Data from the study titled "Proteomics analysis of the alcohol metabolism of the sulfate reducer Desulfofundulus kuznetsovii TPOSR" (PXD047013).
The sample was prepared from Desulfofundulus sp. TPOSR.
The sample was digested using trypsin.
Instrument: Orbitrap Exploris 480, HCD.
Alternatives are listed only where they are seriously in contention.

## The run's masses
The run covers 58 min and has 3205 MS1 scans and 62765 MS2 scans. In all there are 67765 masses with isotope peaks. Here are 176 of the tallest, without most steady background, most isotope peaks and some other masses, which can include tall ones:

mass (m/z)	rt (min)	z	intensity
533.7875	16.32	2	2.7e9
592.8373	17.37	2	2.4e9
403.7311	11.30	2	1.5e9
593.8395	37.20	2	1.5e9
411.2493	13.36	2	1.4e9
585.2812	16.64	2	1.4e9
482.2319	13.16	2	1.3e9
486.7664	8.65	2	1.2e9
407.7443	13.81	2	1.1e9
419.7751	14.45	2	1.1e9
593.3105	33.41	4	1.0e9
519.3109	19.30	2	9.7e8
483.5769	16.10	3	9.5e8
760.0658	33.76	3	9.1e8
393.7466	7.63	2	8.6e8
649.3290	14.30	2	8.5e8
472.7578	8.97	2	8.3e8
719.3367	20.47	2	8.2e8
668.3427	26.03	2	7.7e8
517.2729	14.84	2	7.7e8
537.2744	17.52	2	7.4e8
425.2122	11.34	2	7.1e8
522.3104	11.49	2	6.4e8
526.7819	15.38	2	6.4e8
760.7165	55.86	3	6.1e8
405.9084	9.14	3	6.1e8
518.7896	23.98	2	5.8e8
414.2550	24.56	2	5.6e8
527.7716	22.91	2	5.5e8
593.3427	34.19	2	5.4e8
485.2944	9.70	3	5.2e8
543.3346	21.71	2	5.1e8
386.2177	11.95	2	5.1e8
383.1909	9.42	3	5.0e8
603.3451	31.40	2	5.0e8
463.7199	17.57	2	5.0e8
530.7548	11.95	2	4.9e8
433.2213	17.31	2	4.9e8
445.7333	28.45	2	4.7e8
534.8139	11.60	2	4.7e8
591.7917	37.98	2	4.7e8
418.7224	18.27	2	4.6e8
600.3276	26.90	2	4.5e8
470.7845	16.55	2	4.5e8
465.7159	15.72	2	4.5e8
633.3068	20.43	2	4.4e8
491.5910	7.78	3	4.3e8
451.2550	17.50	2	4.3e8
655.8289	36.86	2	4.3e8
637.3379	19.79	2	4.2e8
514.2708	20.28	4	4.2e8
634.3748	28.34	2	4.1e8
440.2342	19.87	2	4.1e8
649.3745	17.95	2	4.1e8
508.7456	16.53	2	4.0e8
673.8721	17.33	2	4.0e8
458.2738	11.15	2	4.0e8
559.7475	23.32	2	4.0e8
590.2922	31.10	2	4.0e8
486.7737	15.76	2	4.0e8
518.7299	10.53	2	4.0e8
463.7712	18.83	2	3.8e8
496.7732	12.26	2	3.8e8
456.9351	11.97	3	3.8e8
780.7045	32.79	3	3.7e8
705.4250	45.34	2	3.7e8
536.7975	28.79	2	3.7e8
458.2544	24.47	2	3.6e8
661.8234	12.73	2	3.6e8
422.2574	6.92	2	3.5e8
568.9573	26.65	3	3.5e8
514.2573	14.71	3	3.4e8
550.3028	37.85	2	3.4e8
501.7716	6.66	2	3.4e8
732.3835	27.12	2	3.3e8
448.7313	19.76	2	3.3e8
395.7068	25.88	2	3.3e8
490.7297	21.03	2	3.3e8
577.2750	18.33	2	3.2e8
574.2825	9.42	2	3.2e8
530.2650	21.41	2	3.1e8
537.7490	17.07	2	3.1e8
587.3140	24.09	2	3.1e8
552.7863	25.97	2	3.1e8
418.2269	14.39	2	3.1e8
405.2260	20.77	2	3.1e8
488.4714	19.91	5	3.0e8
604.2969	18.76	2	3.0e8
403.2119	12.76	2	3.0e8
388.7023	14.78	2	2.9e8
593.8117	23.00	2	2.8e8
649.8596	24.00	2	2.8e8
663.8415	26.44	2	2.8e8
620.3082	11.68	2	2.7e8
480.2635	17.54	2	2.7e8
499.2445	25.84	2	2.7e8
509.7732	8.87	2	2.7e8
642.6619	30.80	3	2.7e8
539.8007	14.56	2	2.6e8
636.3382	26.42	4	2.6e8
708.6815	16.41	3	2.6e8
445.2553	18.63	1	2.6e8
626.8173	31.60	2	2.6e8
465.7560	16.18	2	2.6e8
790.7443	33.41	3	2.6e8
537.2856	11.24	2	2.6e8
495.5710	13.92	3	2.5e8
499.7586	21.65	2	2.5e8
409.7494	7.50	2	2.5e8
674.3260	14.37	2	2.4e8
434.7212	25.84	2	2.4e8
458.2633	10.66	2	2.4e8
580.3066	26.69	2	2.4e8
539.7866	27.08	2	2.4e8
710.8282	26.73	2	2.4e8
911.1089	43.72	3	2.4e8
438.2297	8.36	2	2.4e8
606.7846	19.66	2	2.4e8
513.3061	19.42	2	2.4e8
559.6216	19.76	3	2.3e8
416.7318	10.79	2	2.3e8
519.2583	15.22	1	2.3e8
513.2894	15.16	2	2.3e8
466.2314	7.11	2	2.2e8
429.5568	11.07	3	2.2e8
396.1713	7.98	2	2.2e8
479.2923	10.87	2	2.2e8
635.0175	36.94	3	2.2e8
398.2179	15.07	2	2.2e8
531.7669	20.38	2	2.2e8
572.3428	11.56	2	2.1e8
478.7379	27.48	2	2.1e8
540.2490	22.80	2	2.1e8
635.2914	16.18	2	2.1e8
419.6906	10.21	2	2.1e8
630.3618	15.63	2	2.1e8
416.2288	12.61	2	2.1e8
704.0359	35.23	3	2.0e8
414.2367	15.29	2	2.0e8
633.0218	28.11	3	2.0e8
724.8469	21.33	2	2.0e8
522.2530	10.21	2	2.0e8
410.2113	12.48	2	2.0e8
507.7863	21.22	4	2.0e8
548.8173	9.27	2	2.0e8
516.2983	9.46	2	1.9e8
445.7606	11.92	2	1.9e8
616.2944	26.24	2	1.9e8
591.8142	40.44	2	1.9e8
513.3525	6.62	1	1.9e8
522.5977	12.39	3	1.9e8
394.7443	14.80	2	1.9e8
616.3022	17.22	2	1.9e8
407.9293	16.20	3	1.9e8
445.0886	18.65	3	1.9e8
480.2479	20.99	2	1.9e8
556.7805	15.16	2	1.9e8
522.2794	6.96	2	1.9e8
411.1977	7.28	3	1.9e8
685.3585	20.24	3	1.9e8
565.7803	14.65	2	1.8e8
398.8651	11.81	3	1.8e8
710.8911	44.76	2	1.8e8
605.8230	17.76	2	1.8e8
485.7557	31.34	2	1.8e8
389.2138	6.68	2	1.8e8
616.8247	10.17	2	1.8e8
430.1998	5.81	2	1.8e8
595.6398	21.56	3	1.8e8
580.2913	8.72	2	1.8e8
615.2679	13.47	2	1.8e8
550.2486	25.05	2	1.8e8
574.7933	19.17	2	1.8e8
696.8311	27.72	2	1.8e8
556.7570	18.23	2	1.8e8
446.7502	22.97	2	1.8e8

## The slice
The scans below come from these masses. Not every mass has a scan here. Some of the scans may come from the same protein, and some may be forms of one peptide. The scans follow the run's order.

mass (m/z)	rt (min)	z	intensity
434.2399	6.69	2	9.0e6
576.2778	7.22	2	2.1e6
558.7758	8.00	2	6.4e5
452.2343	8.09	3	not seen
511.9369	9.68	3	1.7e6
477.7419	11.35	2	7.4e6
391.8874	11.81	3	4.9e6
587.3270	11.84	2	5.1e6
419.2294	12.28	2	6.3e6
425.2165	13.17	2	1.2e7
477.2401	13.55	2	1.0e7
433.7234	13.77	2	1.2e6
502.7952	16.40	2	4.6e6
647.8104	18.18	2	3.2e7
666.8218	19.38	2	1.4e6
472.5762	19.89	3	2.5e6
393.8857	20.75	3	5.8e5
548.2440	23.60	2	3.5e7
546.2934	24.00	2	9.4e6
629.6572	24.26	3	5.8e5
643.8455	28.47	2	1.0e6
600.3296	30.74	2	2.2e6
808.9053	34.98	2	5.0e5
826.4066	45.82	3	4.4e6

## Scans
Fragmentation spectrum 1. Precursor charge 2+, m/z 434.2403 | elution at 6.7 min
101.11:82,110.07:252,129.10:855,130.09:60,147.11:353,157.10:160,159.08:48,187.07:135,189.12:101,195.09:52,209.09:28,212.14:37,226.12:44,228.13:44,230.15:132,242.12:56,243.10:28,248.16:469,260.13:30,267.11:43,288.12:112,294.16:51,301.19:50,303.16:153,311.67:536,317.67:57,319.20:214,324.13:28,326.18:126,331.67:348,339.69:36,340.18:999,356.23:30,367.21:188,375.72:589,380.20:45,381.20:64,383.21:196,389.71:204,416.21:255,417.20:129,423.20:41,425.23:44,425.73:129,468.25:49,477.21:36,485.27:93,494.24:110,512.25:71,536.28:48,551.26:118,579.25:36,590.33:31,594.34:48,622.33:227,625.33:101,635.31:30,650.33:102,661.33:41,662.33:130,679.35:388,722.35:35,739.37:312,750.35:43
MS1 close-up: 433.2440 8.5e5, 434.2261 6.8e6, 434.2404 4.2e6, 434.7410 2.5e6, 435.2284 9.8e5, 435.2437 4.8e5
Proposed peptide: KNIEHGVA
Certainty: 99%
Matched peaks:
101.11	a1
110.07	immonium H
129.10	int(GV-28)
157.10	int(GV)
189.12	y2
195.09	int(HG)
226.12	b2-17
228.13	y3-18
267.11	int(EH)
294.16	int(HGV)
303.16	b5-17(2+)
311.67	b5(2+)
324.13	int(EHG)
331.67	b6-17(2+)
340.18	b6(2+)
356.23	b3
380.20	int(IEH)
381.20	b7-17(2+)
383.21	y4
389.71	b7(2+)
423.20	int(EHGV)
425.23	precursor-18(2+)
425.73	precursor-17(2+)
468.25	b4-17
485.27	b4
494.24	y5-18
512.25	y5
594.34	a5
622.33	b5
625.33	y6
662.33	b6-17
679.35	b6
722.35	y7-17
739.37	y7

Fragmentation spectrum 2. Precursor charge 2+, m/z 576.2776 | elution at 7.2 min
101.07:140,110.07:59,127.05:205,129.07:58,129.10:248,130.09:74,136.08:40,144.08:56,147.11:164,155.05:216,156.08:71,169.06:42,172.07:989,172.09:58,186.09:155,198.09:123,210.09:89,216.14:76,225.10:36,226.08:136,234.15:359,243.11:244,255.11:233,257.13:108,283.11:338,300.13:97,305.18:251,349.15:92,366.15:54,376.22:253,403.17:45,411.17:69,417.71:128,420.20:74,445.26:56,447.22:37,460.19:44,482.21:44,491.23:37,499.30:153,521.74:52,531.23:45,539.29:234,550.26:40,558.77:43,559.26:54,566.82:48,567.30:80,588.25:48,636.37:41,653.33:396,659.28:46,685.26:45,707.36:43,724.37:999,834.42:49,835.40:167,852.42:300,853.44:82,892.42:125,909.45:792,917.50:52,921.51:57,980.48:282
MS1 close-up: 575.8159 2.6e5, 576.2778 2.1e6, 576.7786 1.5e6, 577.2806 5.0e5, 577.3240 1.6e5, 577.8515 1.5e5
Proposed peptide: GNAGQANYAASK
Certainty: 99%
Matched peaks:
101.07	immonium Q
129.07	int(AG)
129.10	y1-18
130.09	y1-17
136.08	immonium Y
144.08	a2
147.11	y1
155.05	b2-17
172.07	b2
186.09	int(NA)
216.14	y2-18
225.10	b3-18
226.08	b3-17
234.15	y2
243.11	b3
257.13	int(AGQ)
283.11	b4-17
300.13	b4
305.18	y3
349.15	int(ANY)
376.22	y4
411.17	b5-17
417.71	y8-18(2+)
539.29	y5
653.33	y6
724.37	y7
834.42	y8-18
835.40	y8-17
852.42	y8
892.42	y9-17
909.45	y9
980.48	y10

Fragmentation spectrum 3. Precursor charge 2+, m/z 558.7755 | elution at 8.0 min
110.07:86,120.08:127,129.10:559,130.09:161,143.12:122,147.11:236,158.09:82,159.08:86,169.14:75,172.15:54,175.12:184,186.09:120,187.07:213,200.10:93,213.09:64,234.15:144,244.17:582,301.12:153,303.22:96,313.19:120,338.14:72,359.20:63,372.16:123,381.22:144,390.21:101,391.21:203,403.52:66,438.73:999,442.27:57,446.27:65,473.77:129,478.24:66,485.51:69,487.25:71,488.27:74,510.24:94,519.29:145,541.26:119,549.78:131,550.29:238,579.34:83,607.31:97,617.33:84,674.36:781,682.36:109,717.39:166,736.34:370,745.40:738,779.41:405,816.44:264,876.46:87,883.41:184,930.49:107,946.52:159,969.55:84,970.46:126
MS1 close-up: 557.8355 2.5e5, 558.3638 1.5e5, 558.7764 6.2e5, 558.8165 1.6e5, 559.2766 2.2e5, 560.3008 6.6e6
Proposed peptide: GENAAGGNGITR
Certainty: 99%
Matched peaks:
158.09	y1-17
159.08	a2
175.12	y1
186.09	int(AGG)
187.07	b2
200.10	int(AAG)
301.12	b3
372.16	b4
446.27	y4
549.78	precursor-18(2+)
617.33	y6
674.36	y7
745.40	y8
816.44	y9
930.49	y10

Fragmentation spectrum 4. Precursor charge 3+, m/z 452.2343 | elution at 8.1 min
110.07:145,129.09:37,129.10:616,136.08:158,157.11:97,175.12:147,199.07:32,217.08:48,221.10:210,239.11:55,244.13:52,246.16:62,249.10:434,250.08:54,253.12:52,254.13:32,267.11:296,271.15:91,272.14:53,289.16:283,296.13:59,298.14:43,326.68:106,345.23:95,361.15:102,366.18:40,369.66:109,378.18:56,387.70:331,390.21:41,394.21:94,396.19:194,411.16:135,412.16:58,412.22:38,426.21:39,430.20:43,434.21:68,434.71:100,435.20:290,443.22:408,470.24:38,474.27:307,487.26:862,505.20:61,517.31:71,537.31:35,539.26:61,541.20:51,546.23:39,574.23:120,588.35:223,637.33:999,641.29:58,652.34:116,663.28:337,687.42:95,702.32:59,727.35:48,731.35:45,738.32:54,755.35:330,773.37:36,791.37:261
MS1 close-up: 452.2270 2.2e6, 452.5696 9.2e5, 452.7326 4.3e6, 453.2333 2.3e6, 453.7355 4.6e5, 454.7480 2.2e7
Proposed peptide: GTRDPNNIPTNR
Certainty: 99%
Matched peaks:
157.11	y1-18
175.12	y1
244.13	y4(2+)
271.15	y2-18
272.14	y2-17
289.16	y2
369.66	b7-17(2+)
378.18	b7(2+)
390.21	y3
426.21	b8-17(2+)
470.24	y4-17
487.26	y4
637.33	int(PNNIPT)
727.35	a7
738.32	b7-17
755.35	b7

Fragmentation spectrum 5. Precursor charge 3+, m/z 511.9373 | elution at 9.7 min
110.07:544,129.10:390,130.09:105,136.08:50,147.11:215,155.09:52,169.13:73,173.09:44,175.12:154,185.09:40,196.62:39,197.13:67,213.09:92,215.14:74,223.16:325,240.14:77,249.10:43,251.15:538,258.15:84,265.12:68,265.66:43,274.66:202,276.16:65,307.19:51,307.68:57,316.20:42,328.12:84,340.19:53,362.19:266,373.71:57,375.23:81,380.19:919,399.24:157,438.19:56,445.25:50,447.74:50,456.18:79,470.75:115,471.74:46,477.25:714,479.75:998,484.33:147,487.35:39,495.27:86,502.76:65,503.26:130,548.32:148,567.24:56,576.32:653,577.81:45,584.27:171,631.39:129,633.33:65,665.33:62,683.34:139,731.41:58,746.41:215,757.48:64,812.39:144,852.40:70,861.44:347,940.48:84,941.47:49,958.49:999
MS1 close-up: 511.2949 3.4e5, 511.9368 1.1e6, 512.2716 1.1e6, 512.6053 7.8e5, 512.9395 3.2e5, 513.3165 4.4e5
Proposed peptide: HIEPVPDDQKVEK
Certainty: 99%
Matched peaks:
110.07	immonium H
129.10	y1-18
130.09	y1-17
147.11	y1
169.13	int(PV-28)
185.09	int(PD-28)
197.13	int(PV)
213.09	int(PD)
223.16	a2
251.15	b2
258.15	y2-18
276.16	y2
307.19	y5-18(2+)
307.68	y5-17(2+)
316.20	y5(2+)
328.12	int(PDD)
340.19	int(IEP)
362.19	b3-18
373.71	y6(2+)
375.23	y3
380.19	b3
456.18	int(PDDQ)
470.75	y8-18(2+)
477.25	b4
479.75	y8(2+)
548.32	a5
576.32	b5
577.81	y10(2+)
584.27	int(PDDQK)
631.39	y5
633.33	y11-18(2+)
683.34	int(PDDQKV)
746.41	y6
861.44	y7
940.48	y8-18
941.47	y8-17
958.49	y8

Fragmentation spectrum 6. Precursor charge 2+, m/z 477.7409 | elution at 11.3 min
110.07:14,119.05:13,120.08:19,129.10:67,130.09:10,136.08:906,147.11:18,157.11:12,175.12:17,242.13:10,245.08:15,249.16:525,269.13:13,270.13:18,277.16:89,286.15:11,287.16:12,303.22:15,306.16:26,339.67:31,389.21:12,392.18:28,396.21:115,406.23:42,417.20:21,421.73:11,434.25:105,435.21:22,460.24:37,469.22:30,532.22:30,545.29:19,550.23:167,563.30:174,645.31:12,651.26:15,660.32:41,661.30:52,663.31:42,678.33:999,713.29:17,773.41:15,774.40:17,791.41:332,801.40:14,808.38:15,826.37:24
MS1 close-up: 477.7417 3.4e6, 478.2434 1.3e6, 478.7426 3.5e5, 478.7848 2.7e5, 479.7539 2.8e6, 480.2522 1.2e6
Proposed peptide: YLDEMRK
Certainty: 99%
Matched peaks:
129.10	y1-18
130.09	y1-17
136.08	immonium Y
147.11	y1
245.08	int(DE)
249.16	a2
277.16	b2
303.22	y2
339.67	y5(2+)
392.18	b3
396.21	y6(2+)
434.25	y3
469.22	precursor-17(2+)
532.22	int(DEMR)
545.29	y4-18
563.30	y4
660.32	y5-18
661.30	y5-17
678.33	y5
773.41	y6-18
791.41	y6
808.38	b6

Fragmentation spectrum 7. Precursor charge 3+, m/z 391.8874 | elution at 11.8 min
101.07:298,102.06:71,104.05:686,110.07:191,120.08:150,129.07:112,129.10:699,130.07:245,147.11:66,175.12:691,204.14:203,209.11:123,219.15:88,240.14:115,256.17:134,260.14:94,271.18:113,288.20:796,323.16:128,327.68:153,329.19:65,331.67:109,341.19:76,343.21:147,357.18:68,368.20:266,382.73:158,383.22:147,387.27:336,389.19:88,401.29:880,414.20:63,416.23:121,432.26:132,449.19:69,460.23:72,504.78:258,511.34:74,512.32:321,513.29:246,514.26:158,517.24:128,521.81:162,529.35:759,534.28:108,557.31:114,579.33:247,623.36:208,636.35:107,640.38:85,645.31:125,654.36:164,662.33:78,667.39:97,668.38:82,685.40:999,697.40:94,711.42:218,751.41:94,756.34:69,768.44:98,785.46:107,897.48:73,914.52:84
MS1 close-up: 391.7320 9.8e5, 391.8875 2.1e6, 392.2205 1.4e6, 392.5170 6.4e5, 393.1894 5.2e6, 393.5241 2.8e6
Proposed peptide: MKEAGQQILR
Certainty: 99%
Matched peaks:
101.07	immonium Q
102.06	immonium E
104.05	immonium M
129.07	int(AG)
175.12	y1
260.14	b2
271.18	y2-17
288.20	y2
323.16	b6(2+)
389.19	b3
401.29	y3
460.23	b4
511.34	y4-18
512.32	y4-17
513.29	y9-17(2+)
517.24	b5
521.81	y9(2+)
529.35	y4
640.38	y5-17
645.31	b6
697.40	y6-17
756.34	b7-17
768.44	y7-17
785.46	y7
897.48	y8-17
914.52	y8

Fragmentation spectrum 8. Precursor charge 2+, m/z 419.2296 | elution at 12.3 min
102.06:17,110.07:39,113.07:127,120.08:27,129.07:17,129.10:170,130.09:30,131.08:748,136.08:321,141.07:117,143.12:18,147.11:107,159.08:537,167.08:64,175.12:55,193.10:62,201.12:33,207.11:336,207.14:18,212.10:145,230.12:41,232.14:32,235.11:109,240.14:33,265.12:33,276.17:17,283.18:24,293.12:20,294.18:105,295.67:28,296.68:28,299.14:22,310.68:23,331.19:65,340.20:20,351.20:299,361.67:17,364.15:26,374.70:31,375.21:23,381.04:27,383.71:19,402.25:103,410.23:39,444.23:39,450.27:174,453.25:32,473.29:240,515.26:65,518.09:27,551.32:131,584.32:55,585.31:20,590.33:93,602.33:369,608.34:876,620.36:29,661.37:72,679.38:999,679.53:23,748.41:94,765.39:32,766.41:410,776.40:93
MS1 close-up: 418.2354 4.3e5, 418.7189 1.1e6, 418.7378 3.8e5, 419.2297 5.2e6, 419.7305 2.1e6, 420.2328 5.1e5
Proposed peptide: ASAGTVGFK
Certainty: 99%
Matched peaks:
120.08	immonium F
129.07	int(AG)
129.10	y1-18
130.09	y1-17
131.08	a2
141.07	b2-18
147.11	y1
159.08	b2
201.12	int(TV)
212.10	b3-18
230.12	b3
276.17	y2-18
294.18	y2
295.67	y6-18(2+)
331.19	y7-18(2+)
340.20	y7(2+)
351.20	y3
374.70	y8-18(2+)
383.71	y8(2+)
410.23	precursor-18(2+)
450.27	y4
551.32	y5
590.33	y6-18
608.34	y6
661.37	y7-18
679.38	y7
748.41	y8-18
766.41	y8

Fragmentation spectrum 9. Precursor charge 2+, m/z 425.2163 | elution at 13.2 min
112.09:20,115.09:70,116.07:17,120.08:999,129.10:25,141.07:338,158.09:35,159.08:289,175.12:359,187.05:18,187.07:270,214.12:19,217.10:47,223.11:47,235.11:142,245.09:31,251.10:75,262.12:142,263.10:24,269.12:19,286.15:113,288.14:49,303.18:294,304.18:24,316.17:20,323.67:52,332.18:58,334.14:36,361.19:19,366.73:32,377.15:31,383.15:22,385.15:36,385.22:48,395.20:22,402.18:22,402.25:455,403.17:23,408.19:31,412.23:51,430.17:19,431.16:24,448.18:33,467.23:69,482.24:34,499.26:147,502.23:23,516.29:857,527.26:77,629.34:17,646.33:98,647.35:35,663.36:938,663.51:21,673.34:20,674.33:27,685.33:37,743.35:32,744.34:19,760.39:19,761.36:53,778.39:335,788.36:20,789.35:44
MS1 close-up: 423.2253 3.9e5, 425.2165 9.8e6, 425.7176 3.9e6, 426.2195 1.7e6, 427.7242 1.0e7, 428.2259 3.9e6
Proposed peptide: ADFNVQR
Certainty: 99%
Matched peaks:
112.09	immonium R-17
120.08	immonium F
158.09	y1-17
159.08	a2
175.12	y1
187.07	b2
214.12	int(NV)
235.11	int(DF-28)
262.12	int(FN)
263.10	int(DF)
286.15	y2-17
303.18	y2
323.67	y5-17(2+)
332.18	y5(2+)
334.14	b3
361.19	int(FNV)
377.15	int(DFN)
385.22	y3-17
402.25	y3
430.17	b4-18
431.16	b4-17
448.18	b4
499.26	y4-17
516.29	y4
646.33	y5-17
663.36	y5
761.36	y6-17
778.39	y6

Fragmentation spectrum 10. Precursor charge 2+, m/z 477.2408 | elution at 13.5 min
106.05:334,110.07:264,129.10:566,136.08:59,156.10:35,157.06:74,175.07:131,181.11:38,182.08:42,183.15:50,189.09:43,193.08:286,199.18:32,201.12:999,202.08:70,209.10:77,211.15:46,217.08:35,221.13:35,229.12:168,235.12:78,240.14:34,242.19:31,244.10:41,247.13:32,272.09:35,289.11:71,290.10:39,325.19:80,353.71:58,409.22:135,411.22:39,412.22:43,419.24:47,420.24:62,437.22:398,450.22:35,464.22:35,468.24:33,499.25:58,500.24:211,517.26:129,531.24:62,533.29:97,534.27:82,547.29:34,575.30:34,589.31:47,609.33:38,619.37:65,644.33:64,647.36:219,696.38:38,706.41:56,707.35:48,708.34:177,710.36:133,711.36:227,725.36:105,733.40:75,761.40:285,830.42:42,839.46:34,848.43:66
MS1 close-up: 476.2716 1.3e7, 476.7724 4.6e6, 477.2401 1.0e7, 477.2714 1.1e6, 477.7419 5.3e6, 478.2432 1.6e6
Proposed peptide: DIAHPINSS
Certainty: 99%
Matched peaks:
106.05	y1
110.07	immonium H
175.07	y2-18
181.11	int(AH-28)
183.15	int(PI-28)
193.08	y2
201.12	a2
202.08	int(NS)
209.10	int(AH)
211.15	int(PI)
229.12	b2
235.12	int(HP)
289.11	y3-18
290.10	y3-17
325.19	int(PIN)
409.22	a4
412.22	int(PINS)
419.24	int(IAHP)
437.22	b4
499.25	y5-18
500.24	y5-17
517.26	y5
534.27	b5
647.36	b6
707.35	y7-18
708.34	y7-17
725.36	y7
733.40	a7
761.40	b7
830.42	b8-18
848.43	b8

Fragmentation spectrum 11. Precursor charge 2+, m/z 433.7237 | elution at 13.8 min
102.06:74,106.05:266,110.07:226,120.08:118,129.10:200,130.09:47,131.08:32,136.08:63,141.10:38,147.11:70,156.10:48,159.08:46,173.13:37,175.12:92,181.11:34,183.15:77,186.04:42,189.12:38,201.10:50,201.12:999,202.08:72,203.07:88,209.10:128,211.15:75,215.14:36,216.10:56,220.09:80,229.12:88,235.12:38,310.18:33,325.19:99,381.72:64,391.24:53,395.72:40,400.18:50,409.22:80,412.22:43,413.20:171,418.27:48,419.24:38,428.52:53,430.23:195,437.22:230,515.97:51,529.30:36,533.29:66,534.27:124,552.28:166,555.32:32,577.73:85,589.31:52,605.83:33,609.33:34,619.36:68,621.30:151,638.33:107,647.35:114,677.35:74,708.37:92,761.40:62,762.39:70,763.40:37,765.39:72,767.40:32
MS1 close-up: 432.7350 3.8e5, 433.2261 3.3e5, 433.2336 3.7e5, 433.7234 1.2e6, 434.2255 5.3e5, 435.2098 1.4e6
Against scan 10, this peptide measures about 87.03 Da lighter. The peaks in common include scan 10's b2, b4, b5, b6, b7 and y1. Shifted by that mass: scan 10's y5 to 430.23 (y4 here), y7 to 638.33 (y6 here).
Proposed peptide: DIAHPINS
Certainty: 95%
Matched peaks:
106.05	y1
110.07	immonium H
181.11	int(AH-28)
183.15	int(PI-28)
201.12	a2
202.08	y2-18
203.07	y2-17
209.10	int(AH)
211.15	int(PI)
220.09	y2
229.12	b2
235.12	int(HP)
325.19	int(PIN)
409.22	a4
412.22	y4-18
413.20	y4-17
419.24	int(IAHP)
430.23	y4
437.22	b4
534.27	b5
619.36	a6
621.30	y6-17
638.33	y6
647.35	b6
761.40	b7

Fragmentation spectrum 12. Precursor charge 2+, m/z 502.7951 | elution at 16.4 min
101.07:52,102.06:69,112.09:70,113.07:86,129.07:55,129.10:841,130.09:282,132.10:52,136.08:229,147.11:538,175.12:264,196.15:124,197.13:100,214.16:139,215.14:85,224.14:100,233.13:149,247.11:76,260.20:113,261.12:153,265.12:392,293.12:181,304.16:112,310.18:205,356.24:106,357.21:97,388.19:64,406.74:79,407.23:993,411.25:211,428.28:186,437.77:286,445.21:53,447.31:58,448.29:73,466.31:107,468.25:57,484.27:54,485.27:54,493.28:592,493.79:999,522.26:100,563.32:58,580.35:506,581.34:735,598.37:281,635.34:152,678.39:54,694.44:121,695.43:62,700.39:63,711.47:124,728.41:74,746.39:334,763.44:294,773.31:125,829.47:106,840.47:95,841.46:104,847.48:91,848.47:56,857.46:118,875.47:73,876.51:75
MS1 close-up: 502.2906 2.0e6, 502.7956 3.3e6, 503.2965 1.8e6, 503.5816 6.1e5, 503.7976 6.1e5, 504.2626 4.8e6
Proposed peptide: QLKLDPYK
Certainty: 99%
Matched peaks:
101.07	a1
129.10	y1-18
130.09	y1-17
136.08	immonium Y
147.11	y1
214.16	a2
224.14	b2-18
233.13	int(PY-28)
261.12	int(PY)
310.18	y2
357.21	int(KLD)
407.23	y3
466.31	b4-17
493.79	precursor-18(2+)
522.26	y4
580.35	b5-18
635.34	y5
678.39	b6-17
763.44	y6
840.47	b7-18

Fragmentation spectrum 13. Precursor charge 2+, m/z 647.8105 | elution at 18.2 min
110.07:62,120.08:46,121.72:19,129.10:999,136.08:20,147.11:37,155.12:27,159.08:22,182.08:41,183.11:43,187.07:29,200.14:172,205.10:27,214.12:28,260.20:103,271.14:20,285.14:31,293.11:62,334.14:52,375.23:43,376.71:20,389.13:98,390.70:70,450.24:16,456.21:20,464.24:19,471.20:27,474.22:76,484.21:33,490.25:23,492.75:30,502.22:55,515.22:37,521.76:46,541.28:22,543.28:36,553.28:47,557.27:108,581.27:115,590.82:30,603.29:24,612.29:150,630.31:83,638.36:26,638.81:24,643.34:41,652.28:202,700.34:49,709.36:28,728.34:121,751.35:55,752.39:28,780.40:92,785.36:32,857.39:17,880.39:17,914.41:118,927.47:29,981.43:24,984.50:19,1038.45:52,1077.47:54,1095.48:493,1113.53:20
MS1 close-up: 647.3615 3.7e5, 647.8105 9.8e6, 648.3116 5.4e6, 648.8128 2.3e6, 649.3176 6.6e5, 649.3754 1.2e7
Proposed peptide: AKGGTEVHFGEY
Certainty: 99%
Matched peaks:
110.07	immonium H
120.08	immonium F
136.08	immonium Y
159.08	int(GT)
182.08	y1
183.11	b2-17
187.07	int(GE)
200.14	b2
205.10	int(FG)
285.14	int(HF)
293.11	y2-18
334.14	int(FGE)
390.70	b8(2+)
464.24	b9(2+)
471.20	int(HFGE)
492.75	b10(2+)
515.22	y4
557.27	b11(2+)
603.29	y11-18(2+)
612.29	y11(2+)
643.34	b7
652.28	y5
751.35	y6
780.40	b8
880.39	y7
927.47	b9
981.43	y8
984.50	b10
1038.45	y9
1077.47	y10-18
1095.48	y10
1113.53	b11

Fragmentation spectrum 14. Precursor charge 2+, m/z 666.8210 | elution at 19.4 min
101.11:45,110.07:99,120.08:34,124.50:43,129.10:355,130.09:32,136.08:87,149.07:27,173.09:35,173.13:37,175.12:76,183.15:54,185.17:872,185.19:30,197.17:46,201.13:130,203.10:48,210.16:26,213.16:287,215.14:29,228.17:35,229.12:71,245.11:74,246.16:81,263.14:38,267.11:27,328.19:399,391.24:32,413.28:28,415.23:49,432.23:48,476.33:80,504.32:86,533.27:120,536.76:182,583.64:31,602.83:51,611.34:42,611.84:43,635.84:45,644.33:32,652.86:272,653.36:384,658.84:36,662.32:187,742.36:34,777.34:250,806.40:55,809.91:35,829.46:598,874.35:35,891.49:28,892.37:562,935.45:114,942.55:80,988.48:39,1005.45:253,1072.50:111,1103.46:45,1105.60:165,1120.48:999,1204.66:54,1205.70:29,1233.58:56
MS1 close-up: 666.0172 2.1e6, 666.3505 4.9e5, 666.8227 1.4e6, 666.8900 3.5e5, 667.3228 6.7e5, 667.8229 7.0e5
Proposed peptide: VIDIDDETGEAR
Certainty: 99%
Matched peaks:
175.12	y1
185.17	a2
201.13	int(ID-28)
213.16	b2
229.12	int(ID)
246.16	y2
328.19	b3
432.23	y4
533.27	y5
662.32	y6
777.34	y7
874.35	y8-18
892.37	y8
1005.45	y9
1103.46	y10-17
1120.48	y10
1233.58	y11

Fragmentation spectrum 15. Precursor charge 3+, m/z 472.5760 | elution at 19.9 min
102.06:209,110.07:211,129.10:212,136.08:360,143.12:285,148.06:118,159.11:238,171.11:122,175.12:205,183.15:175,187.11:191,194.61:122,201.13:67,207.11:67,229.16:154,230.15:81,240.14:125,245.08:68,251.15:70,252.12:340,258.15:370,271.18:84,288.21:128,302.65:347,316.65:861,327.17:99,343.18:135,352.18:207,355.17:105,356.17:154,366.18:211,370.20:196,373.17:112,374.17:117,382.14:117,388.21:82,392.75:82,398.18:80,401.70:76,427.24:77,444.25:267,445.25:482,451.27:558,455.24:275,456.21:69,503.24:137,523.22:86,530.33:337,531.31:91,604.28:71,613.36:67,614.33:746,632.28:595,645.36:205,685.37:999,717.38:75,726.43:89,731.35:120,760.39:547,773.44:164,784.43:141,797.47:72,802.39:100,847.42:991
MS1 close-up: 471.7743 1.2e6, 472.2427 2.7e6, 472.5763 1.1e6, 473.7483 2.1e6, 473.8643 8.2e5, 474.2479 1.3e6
Proposed peptide: HIHDEVAYYIR
Certainty: 80%
Competing matches: HLHDEVAYYIR, probability 20%
Matched peaks for the leading candidate:
102.06	immonium E
110.07	immonium H
136.08	immonium Y
143.12	int(VA-28)
171.11	int(VA)
175.12	y1
194.61	b3(2+)
245.08	int(DE)
251.15	b2
252.12	b4(2+)
271.18	y2-17
288.21	y2
316.65	b5(2+)
366.18	b6(2+)
370.20	b3-18
382.14	int(HDE)
388.21	b3
398.18	int(AYY)
401.70	b7(2+)
451.27	y3
503.24	b4
604.28	a5
614.33	y4
632.28	b5
685.37	y5
731.35	b6
784.43	y6
802.39	b7

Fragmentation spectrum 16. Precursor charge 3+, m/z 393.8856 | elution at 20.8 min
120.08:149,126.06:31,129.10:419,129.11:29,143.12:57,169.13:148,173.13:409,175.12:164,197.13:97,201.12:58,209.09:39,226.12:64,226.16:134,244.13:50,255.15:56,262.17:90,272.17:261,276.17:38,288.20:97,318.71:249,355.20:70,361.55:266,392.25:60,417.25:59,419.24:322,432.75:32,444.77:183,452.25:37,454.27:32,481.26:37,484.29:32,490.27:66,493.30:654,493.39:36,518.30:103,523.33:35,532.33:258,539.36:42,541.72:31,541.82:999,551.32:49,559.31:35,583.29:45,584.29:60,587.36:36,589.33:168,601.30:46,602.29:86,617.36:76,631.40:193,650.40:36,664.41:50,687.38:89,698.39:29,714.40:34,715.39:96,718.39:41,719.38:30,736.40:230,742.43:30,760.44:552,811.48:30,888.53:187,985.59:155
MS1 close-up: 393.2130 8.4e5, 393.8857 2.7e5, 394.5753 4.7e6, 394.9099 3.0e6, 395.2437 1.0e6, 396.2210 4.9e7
Proposed peptide: SLDKFATEIR
Certainty: 99%
Matched peaks:
120.08	immonium F
129.11	immonium R
173.13	a2
175.12	y1
201.12	b2
288.20	y2
417.25	y3
432.75	y7(2+)
481.26	y8-18(2+)
490.27	y8(2+)
518.30	y4
589.33	y5
718.39	y6-18
719.38	y6-17
736.40	y6

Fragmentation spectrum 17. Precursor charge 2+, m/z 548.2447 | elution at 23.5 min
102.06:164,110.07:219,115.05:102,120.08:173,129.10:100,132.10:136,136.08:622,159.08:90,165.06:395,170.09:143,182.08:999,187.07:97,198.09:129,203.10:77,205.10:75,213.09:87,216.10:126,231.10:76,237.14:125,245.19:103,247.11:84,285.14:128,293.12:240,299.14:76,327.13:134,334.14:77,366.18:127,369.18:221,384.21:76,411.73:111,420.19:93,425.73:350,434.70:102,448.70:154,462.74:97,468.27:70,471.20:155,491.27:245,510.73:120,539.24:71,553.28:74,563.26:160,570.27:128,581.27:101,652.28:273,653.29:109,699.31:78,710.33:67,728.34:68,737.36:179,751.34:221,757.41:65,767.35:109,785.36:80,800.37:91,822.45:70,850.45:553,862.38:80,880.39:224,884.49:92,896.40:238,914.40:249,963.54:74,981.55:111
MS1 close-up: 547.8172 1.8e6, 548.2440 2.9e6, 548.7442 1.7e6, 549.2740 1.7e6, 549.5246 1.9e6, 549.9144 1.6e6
Relative to scan 13, the neutral mass is about 199.13 Da lighter. Shared peaks include that scan's y1, y5, y6 and y7. Shifted by that mass: that scan's b8 to 581.27 (b6 here), b9 to 728.34 (b7 here), b10 to 785.36 (b8 here), b11 to 914.40 (b9 here).
Proposed peptide: GGTEVHFGEY
Certainty: 99%
Matched peaks:
102.06	immonium E
110.07	immonium H
115.05	b2
120.08	immonium F
136.08	immonium Y
159.08	int(GT)
182.08	y1
187.07	int(GE)
198.09	b3-18
203.10	int(TE-28)
205.10	int(FG)
213.09	int(TE-18)
216.10	b3
231.10	int(TE)
237.14	int(VH)
285.14	int(HF)
293.12	y2-18
327.13	b4-18
334.14	int(FGE)
366.18	int(EVH)
448.70	b9-18(2+)
471.20	int(HFGE)
510.73	y9-18(2+)
539.24	precursor-18(2+)
553.28	a6
563.26	b6-18
581.27	b6
652.28	y5
710.33	b7-18
728.34	b7
751.34	y6
767.35	b8-18
785.36	b8
862.38	y7-18
880.39	y7
896.40	b9-18
914.40	b9

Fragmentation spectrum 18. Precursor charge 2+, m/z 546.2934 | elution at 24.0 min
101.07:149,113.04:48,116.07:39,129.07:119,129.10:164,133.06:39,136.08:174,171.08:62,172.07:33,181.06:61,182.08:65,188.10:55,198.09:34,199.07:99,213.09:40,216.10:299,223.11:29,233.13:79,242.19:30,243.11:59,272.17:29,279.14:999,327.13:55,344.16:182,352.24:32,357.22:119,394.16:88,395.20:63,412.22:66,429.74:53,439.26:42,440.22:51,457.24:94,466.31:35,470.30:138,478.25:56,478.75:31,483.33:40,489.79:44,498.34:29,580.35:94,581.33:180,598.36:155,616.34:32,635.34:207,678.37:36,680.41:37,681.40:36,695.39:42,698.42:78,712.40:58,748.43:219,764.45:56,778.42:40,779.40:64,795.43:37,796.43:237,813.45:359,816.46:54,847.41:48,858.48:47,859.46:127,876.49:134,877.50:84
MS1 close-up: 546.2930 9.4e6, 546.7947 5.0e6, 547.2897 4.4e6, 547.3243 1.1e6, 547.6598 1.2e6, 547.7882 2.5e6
Proposed peptide: TNQLKLDPY
Certainty: 99%
Matched peaks:
101.07	immonium Q
136.08	immonium Y
182.08	y1
188.10	a2
198.09	b2-18
199.07	b2-17
213.09	int(DP)
216.10	b2
242.19	int(LK)
243.11	int(NQ)
279.14	y2
327.13	b3-17
344.16	b3
357.22	int(KLD)
394.16	y3
429.74	y7-18(2+)
440.22	b4-17
457.24	b4
470.30	int(LKLD)
483.33	int(QLKL)
635.34	y5
680.41	b6-18
681.40	b6-17
698.42	b6
748.43	y6
796.43	b7-17
813.45	b7
858.48	y7-18
859.46	y7-17
876.49	y7

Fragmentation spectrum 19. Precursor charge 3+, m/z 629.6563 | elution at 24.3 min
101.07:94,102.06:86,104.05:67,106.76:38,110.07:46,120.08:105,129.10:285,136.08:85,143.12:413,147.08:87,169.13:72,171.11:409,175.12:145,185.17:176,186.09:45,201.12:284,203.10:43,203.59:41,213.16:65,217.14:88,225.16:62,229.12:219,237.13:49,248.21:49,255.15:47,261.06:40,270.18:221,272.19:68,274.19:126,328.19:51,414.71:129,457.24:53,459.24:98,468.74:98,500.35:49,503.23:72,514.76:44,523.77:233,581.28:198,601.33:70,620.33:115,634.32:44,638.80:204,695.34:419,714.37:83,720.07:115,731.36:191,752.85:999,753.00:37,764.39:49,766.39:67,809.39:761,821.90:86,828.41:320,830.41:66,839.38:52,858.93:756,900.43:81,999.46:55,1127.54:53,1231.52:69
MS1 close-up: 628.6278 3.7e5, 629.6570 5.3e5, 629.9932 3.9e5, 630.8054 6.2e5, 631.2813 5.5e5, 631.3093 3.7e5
Proposed peptide: AVVIDIDDETGEAREVR
Certainty: 99%
Matched peaks:
102.06	immonium E
143.12	a2
171.11	b2
175.12	y1
185.17	int(VI-28)
201.12	int(ID-28)
213.16	int(VI)
229.12	int(ID)
270.18	b3
274.19	y2
328.19	int(VID)
459.24	y8(2+)
514.76	y9-18(2+)
523.77	y9(2+)
581.28	y10(2+)
638.80	y11(2+)
695.34	y12(2+)
752.85	y13(2+)
809.39	y14(2+)
858.93	y15(2+)

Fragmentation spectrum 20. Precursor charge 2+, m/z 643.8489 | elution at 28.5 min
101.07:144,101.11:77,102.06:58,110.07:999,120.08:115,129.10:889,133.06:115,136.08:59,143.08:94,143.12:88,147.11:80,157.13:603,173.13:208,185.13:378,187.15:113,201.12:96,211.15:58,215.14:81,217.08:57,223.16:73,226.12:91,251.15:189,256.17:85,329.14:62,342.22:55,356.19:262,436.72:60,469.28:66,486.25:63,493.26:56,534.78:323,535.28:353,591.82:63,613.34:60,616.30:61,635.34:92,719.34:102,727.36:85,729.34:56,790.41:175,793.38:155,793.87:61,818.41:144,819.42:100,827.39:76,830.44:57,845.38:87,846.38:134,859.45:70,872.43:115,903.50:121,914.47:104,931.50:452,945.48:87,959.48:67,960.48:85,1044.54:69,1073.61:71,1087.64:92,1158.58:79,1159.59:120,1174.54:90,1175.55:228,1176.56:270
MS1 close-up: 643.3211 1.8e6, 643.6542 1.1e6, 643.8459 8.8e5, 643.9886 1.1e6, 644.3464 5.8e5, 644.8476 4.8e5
Proposed peptide: KNVDFDVIHLS
Certainty: 90%
Matched peaks:
101.11	a1
110.07	immonium H
120.08	immonium F
201.12	y2-18
226.12	b2-17
342.22	b3
356.19	y3
469.28	y4
534.78	b9(2+)
535.28	b9(2+)+i
635.34	precursor-17(2+)
719.34	b6
818.41	b7
830.44	y7
903.50	a8
914.47	b8-17
931.50	b8
945.48	y8
1044.54	y9
1158.58	y10

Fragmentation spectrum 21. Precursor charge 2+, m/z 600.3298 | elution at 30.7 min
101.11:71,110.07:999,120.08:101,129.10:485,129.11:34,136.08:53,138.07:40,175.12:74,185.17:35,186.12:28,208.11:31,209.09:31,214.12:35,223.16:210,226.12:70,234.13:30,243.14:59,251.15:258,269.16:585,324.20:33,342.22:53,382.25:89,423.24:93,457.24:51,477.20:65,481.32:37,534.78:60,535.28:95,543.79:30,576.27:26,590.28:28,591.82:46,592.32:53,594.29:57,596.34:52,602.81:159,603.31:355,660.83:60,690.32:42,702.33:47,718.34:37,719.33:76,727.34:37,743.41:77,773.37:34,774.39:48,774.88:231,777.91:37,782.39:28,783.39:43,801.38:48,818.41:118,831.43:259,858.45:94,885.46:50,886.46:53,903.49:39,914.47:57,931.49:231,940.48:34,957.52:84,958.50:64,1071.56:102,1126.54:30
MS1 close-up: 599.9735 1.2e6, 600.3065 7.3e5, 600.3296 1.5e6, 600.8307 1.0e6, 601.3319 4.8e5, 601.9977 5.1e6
Against scan 20, the neutral mass is about 87.04 Da lighter. Recurring here: that scan's b3, b6, b7, b8 and b9(2+). Shifted by that mass: scan 20's y3 to 269.16 (y2 here), y4 to 382.25 (y3 here), y7 to 743.41 (y6 here), y8 to 858.45 (y7 here), y9 to 957.52 (y8 here).
Proposed peptide: KNVDFDVIHL
Certainty: 99%
Matched peaks:
101.11	a1
110.07	immonium H
120.08	immonium F
186.12	int(NV-28)
214.12	int(NV)
226.12	b2-17
243.14	b2
251.15	y2-18
269.16	y2
324.20	b3-18
342.22	b3
382.25	y3
457.24	b4
477.20	int(VDFD)
481.32	y4
534.78	b9(2+)
591.82	precursor-17(2+)
592.32	precursor-17(2+)+i
596.34	y5
719.33	b6
743.41	y6
801.38	b7-17
818.41	b7
858.45	y7
903.49	a8
914.47	b8-17
931.49	b8
957.52	y8
1071.56	y9

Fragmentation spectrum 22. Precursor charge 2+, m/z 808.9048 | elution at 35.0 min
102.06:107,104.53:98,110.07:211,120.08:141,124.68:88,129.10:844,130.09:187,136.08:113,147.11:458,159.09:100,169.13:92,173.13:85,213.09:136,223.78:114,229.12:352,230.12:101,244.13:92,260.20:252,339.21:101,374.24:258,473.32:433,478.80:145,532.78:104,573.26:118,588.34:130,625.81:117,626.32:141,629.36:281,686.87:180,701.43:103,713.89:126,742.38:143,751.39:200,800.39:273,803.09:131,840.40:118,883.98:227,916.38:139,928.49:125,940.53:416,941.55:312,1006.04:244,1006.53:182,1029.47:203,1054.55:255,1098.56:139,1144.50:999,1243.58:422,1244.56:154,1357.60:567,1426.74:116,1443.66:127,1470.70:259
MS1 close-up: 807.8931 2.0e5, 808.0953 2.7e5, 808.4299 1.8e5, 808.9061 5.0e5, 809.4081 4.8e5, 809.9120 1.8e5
Proposed peptide: DEDWDRVLDVNLK
Certainty: 99%
Matched peaks:
102.06	immonium E
129.10	y1-18
130.09	y1-17
147.11	y1
159.09	immonium W
229.12	int(LD)
260.20	y2
374.24	y3
473.32	y4
478.80	y8(2+)
588.34	y5
629.36	y10(2+)
686.87	y11(2+)
701.43	y6
742.38	y12-18(2+)
751.39	y12(2+)
800.39	precursor-17(2+)
916.38	b7
1029.47	b8
1144.50	b9
1243.58	b10
1357.60	b11
1470.70	b12

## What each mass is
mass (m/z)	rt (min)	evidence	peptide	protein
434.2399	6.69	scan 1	KNIEHGVA	a variant or close relative of rpsK
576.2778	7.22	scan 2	GNAGQANYAASK	3-oxoacyl-[acyl-carrier-protein] reductase (A0A1M6EL22)
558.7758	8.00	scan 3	GENAAGGNGITR	TIGR00282 family metallophosphoesterase (A0A1M6B8Y6)
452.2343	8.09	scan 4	GTRDPNNIPTNR	Fe-S oxidoreductase (A0A1M6DAP5)
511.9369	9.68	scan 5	HIEPVPDDQKVEK	a variant or close relative of Fe-S oxidoreductase (A0A1M6DAP5)
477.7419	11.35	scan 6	YLDEMRK	Fe-S oxidoreductase (A0A1M6DAP5)
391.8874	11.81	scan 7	MKEAGQQILR	Adenylosuccinate lyase (A0A1M6IVM6)
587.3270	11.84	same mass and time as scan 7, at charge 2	MKEAGQQILR	Adenylosuccinate lyase (A0A1M6IVM6)
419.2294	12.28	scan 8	ASAGTVGFK	rpsK
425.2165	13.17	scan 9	ADFNVQR	Adenylosuccinate lyase (A0A1M6IVM6)
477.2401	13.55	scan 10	DIAHPINSS	spoVG
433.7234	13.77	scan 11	DIAHPINS	spoVG
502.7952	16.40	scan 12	QLKLDPYK	Fe-S oxidoreductase (A0A1M6DAP5)
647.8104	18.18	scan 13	AKGGTEVHFGEY	rplP
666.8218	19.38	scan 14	VIDIDDETGEAR	TIGR00282 family metallophosphoesterase (A0A1M6B8Y6)
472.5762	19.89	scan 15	HIHDEVAYYIR (I or L uncertain)	Fe-S oxidoreductase (A0A1M6DAP5)
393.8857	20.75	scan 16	SLDKFATEIR	Adenylosuccinate lyase (A0A1M6IVM6)
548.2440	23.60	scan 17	GGTEVHFGEY	rplP
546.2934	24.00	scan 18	TNQLKLDPY	Fe-S oxidoreductase (A0A1M6DAP5)
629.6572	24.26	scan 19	AVVIDIDDETGEAREVR	TIGR00282 family metallophosphoesterase (A0A1M6B8Y6)
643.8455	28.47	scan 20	KNVDFDVIHLS	CGGC domain-containing protein (A0A6N7IQV6)
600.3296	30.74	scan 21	KNVDFDVIHL	CGGC domain-containing protein (A0A6N7IQV6)
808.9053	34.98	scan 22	DEDWDRVLDVNLK	3-oxoacyl-[acyl-carrier-protein] reductase (A0A1M6EL22)
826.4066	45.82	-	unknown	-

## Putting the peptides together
- Scans 1 and 8: 2 peptides of Small ribosomal subunit protein uS11 (rpsK, A0A6N7IMV1, Desulfofundulus thermobenzoicus) or of its close relatives.
- Scans 2 and 22: 2 peptides of 3-oxoacyl-[acyl-carrier-protein] reductase (SAMN02745219_01234, A0A1M6EL22, Desulfofundulus thermosubterraneus). These scans cover residues 104-116 and 148-159 of its 247 residues.
- Scans 3, 14 and 19: 3 peptides of TIGR00282 family metallophosphoesterase (SAMN02745219_00351, A0A1M6B8Y6, Desulfofundulus thermosubterraneus). These scans cover residues 38-49 and 237-253 of its 259 residues.
- Scans 4, 5, 6, 12, 15 and 18: 6 peptides of Fe-S oxidoreductase (SAMN02745219_00879, A0A1M6DAP5, Desulfofundulus thermosubterraneus) or of its close relatives.
- Scans 7, 9 and 16: 3 peptides of Adenylosuccinate lyase (SAMN02745219_02436, A0A1M6IVM6, Desulfofundulus thermosubterraneus). These scans cover residues 52-58, 106-115 and 232-241 of its 430 residues.
- Scans 10 and 11: 2 peptides of Putative septation protein SpoVG (spoVG, A0A1M6CUM7, Desulfofundulus thermosubterraneus). These scans cover residues 59-67 of its 84 residues.
- Scans 13 and 17: 2 peptides of Large ribosomal subunit protein uL16 (rplP, A0A1M6G8I8, Desulfofundulus thermosubterraneus). These scans cover residues 22-33 of its 142 residues.
- Scans 20 and 21: 2 peptides of CGGC domain-containing protein (GFC01_06435, A0A6N7IQV6, Desulfofundulus thermobenzoicus). These scans cover residues 65-75 of its 113 residues.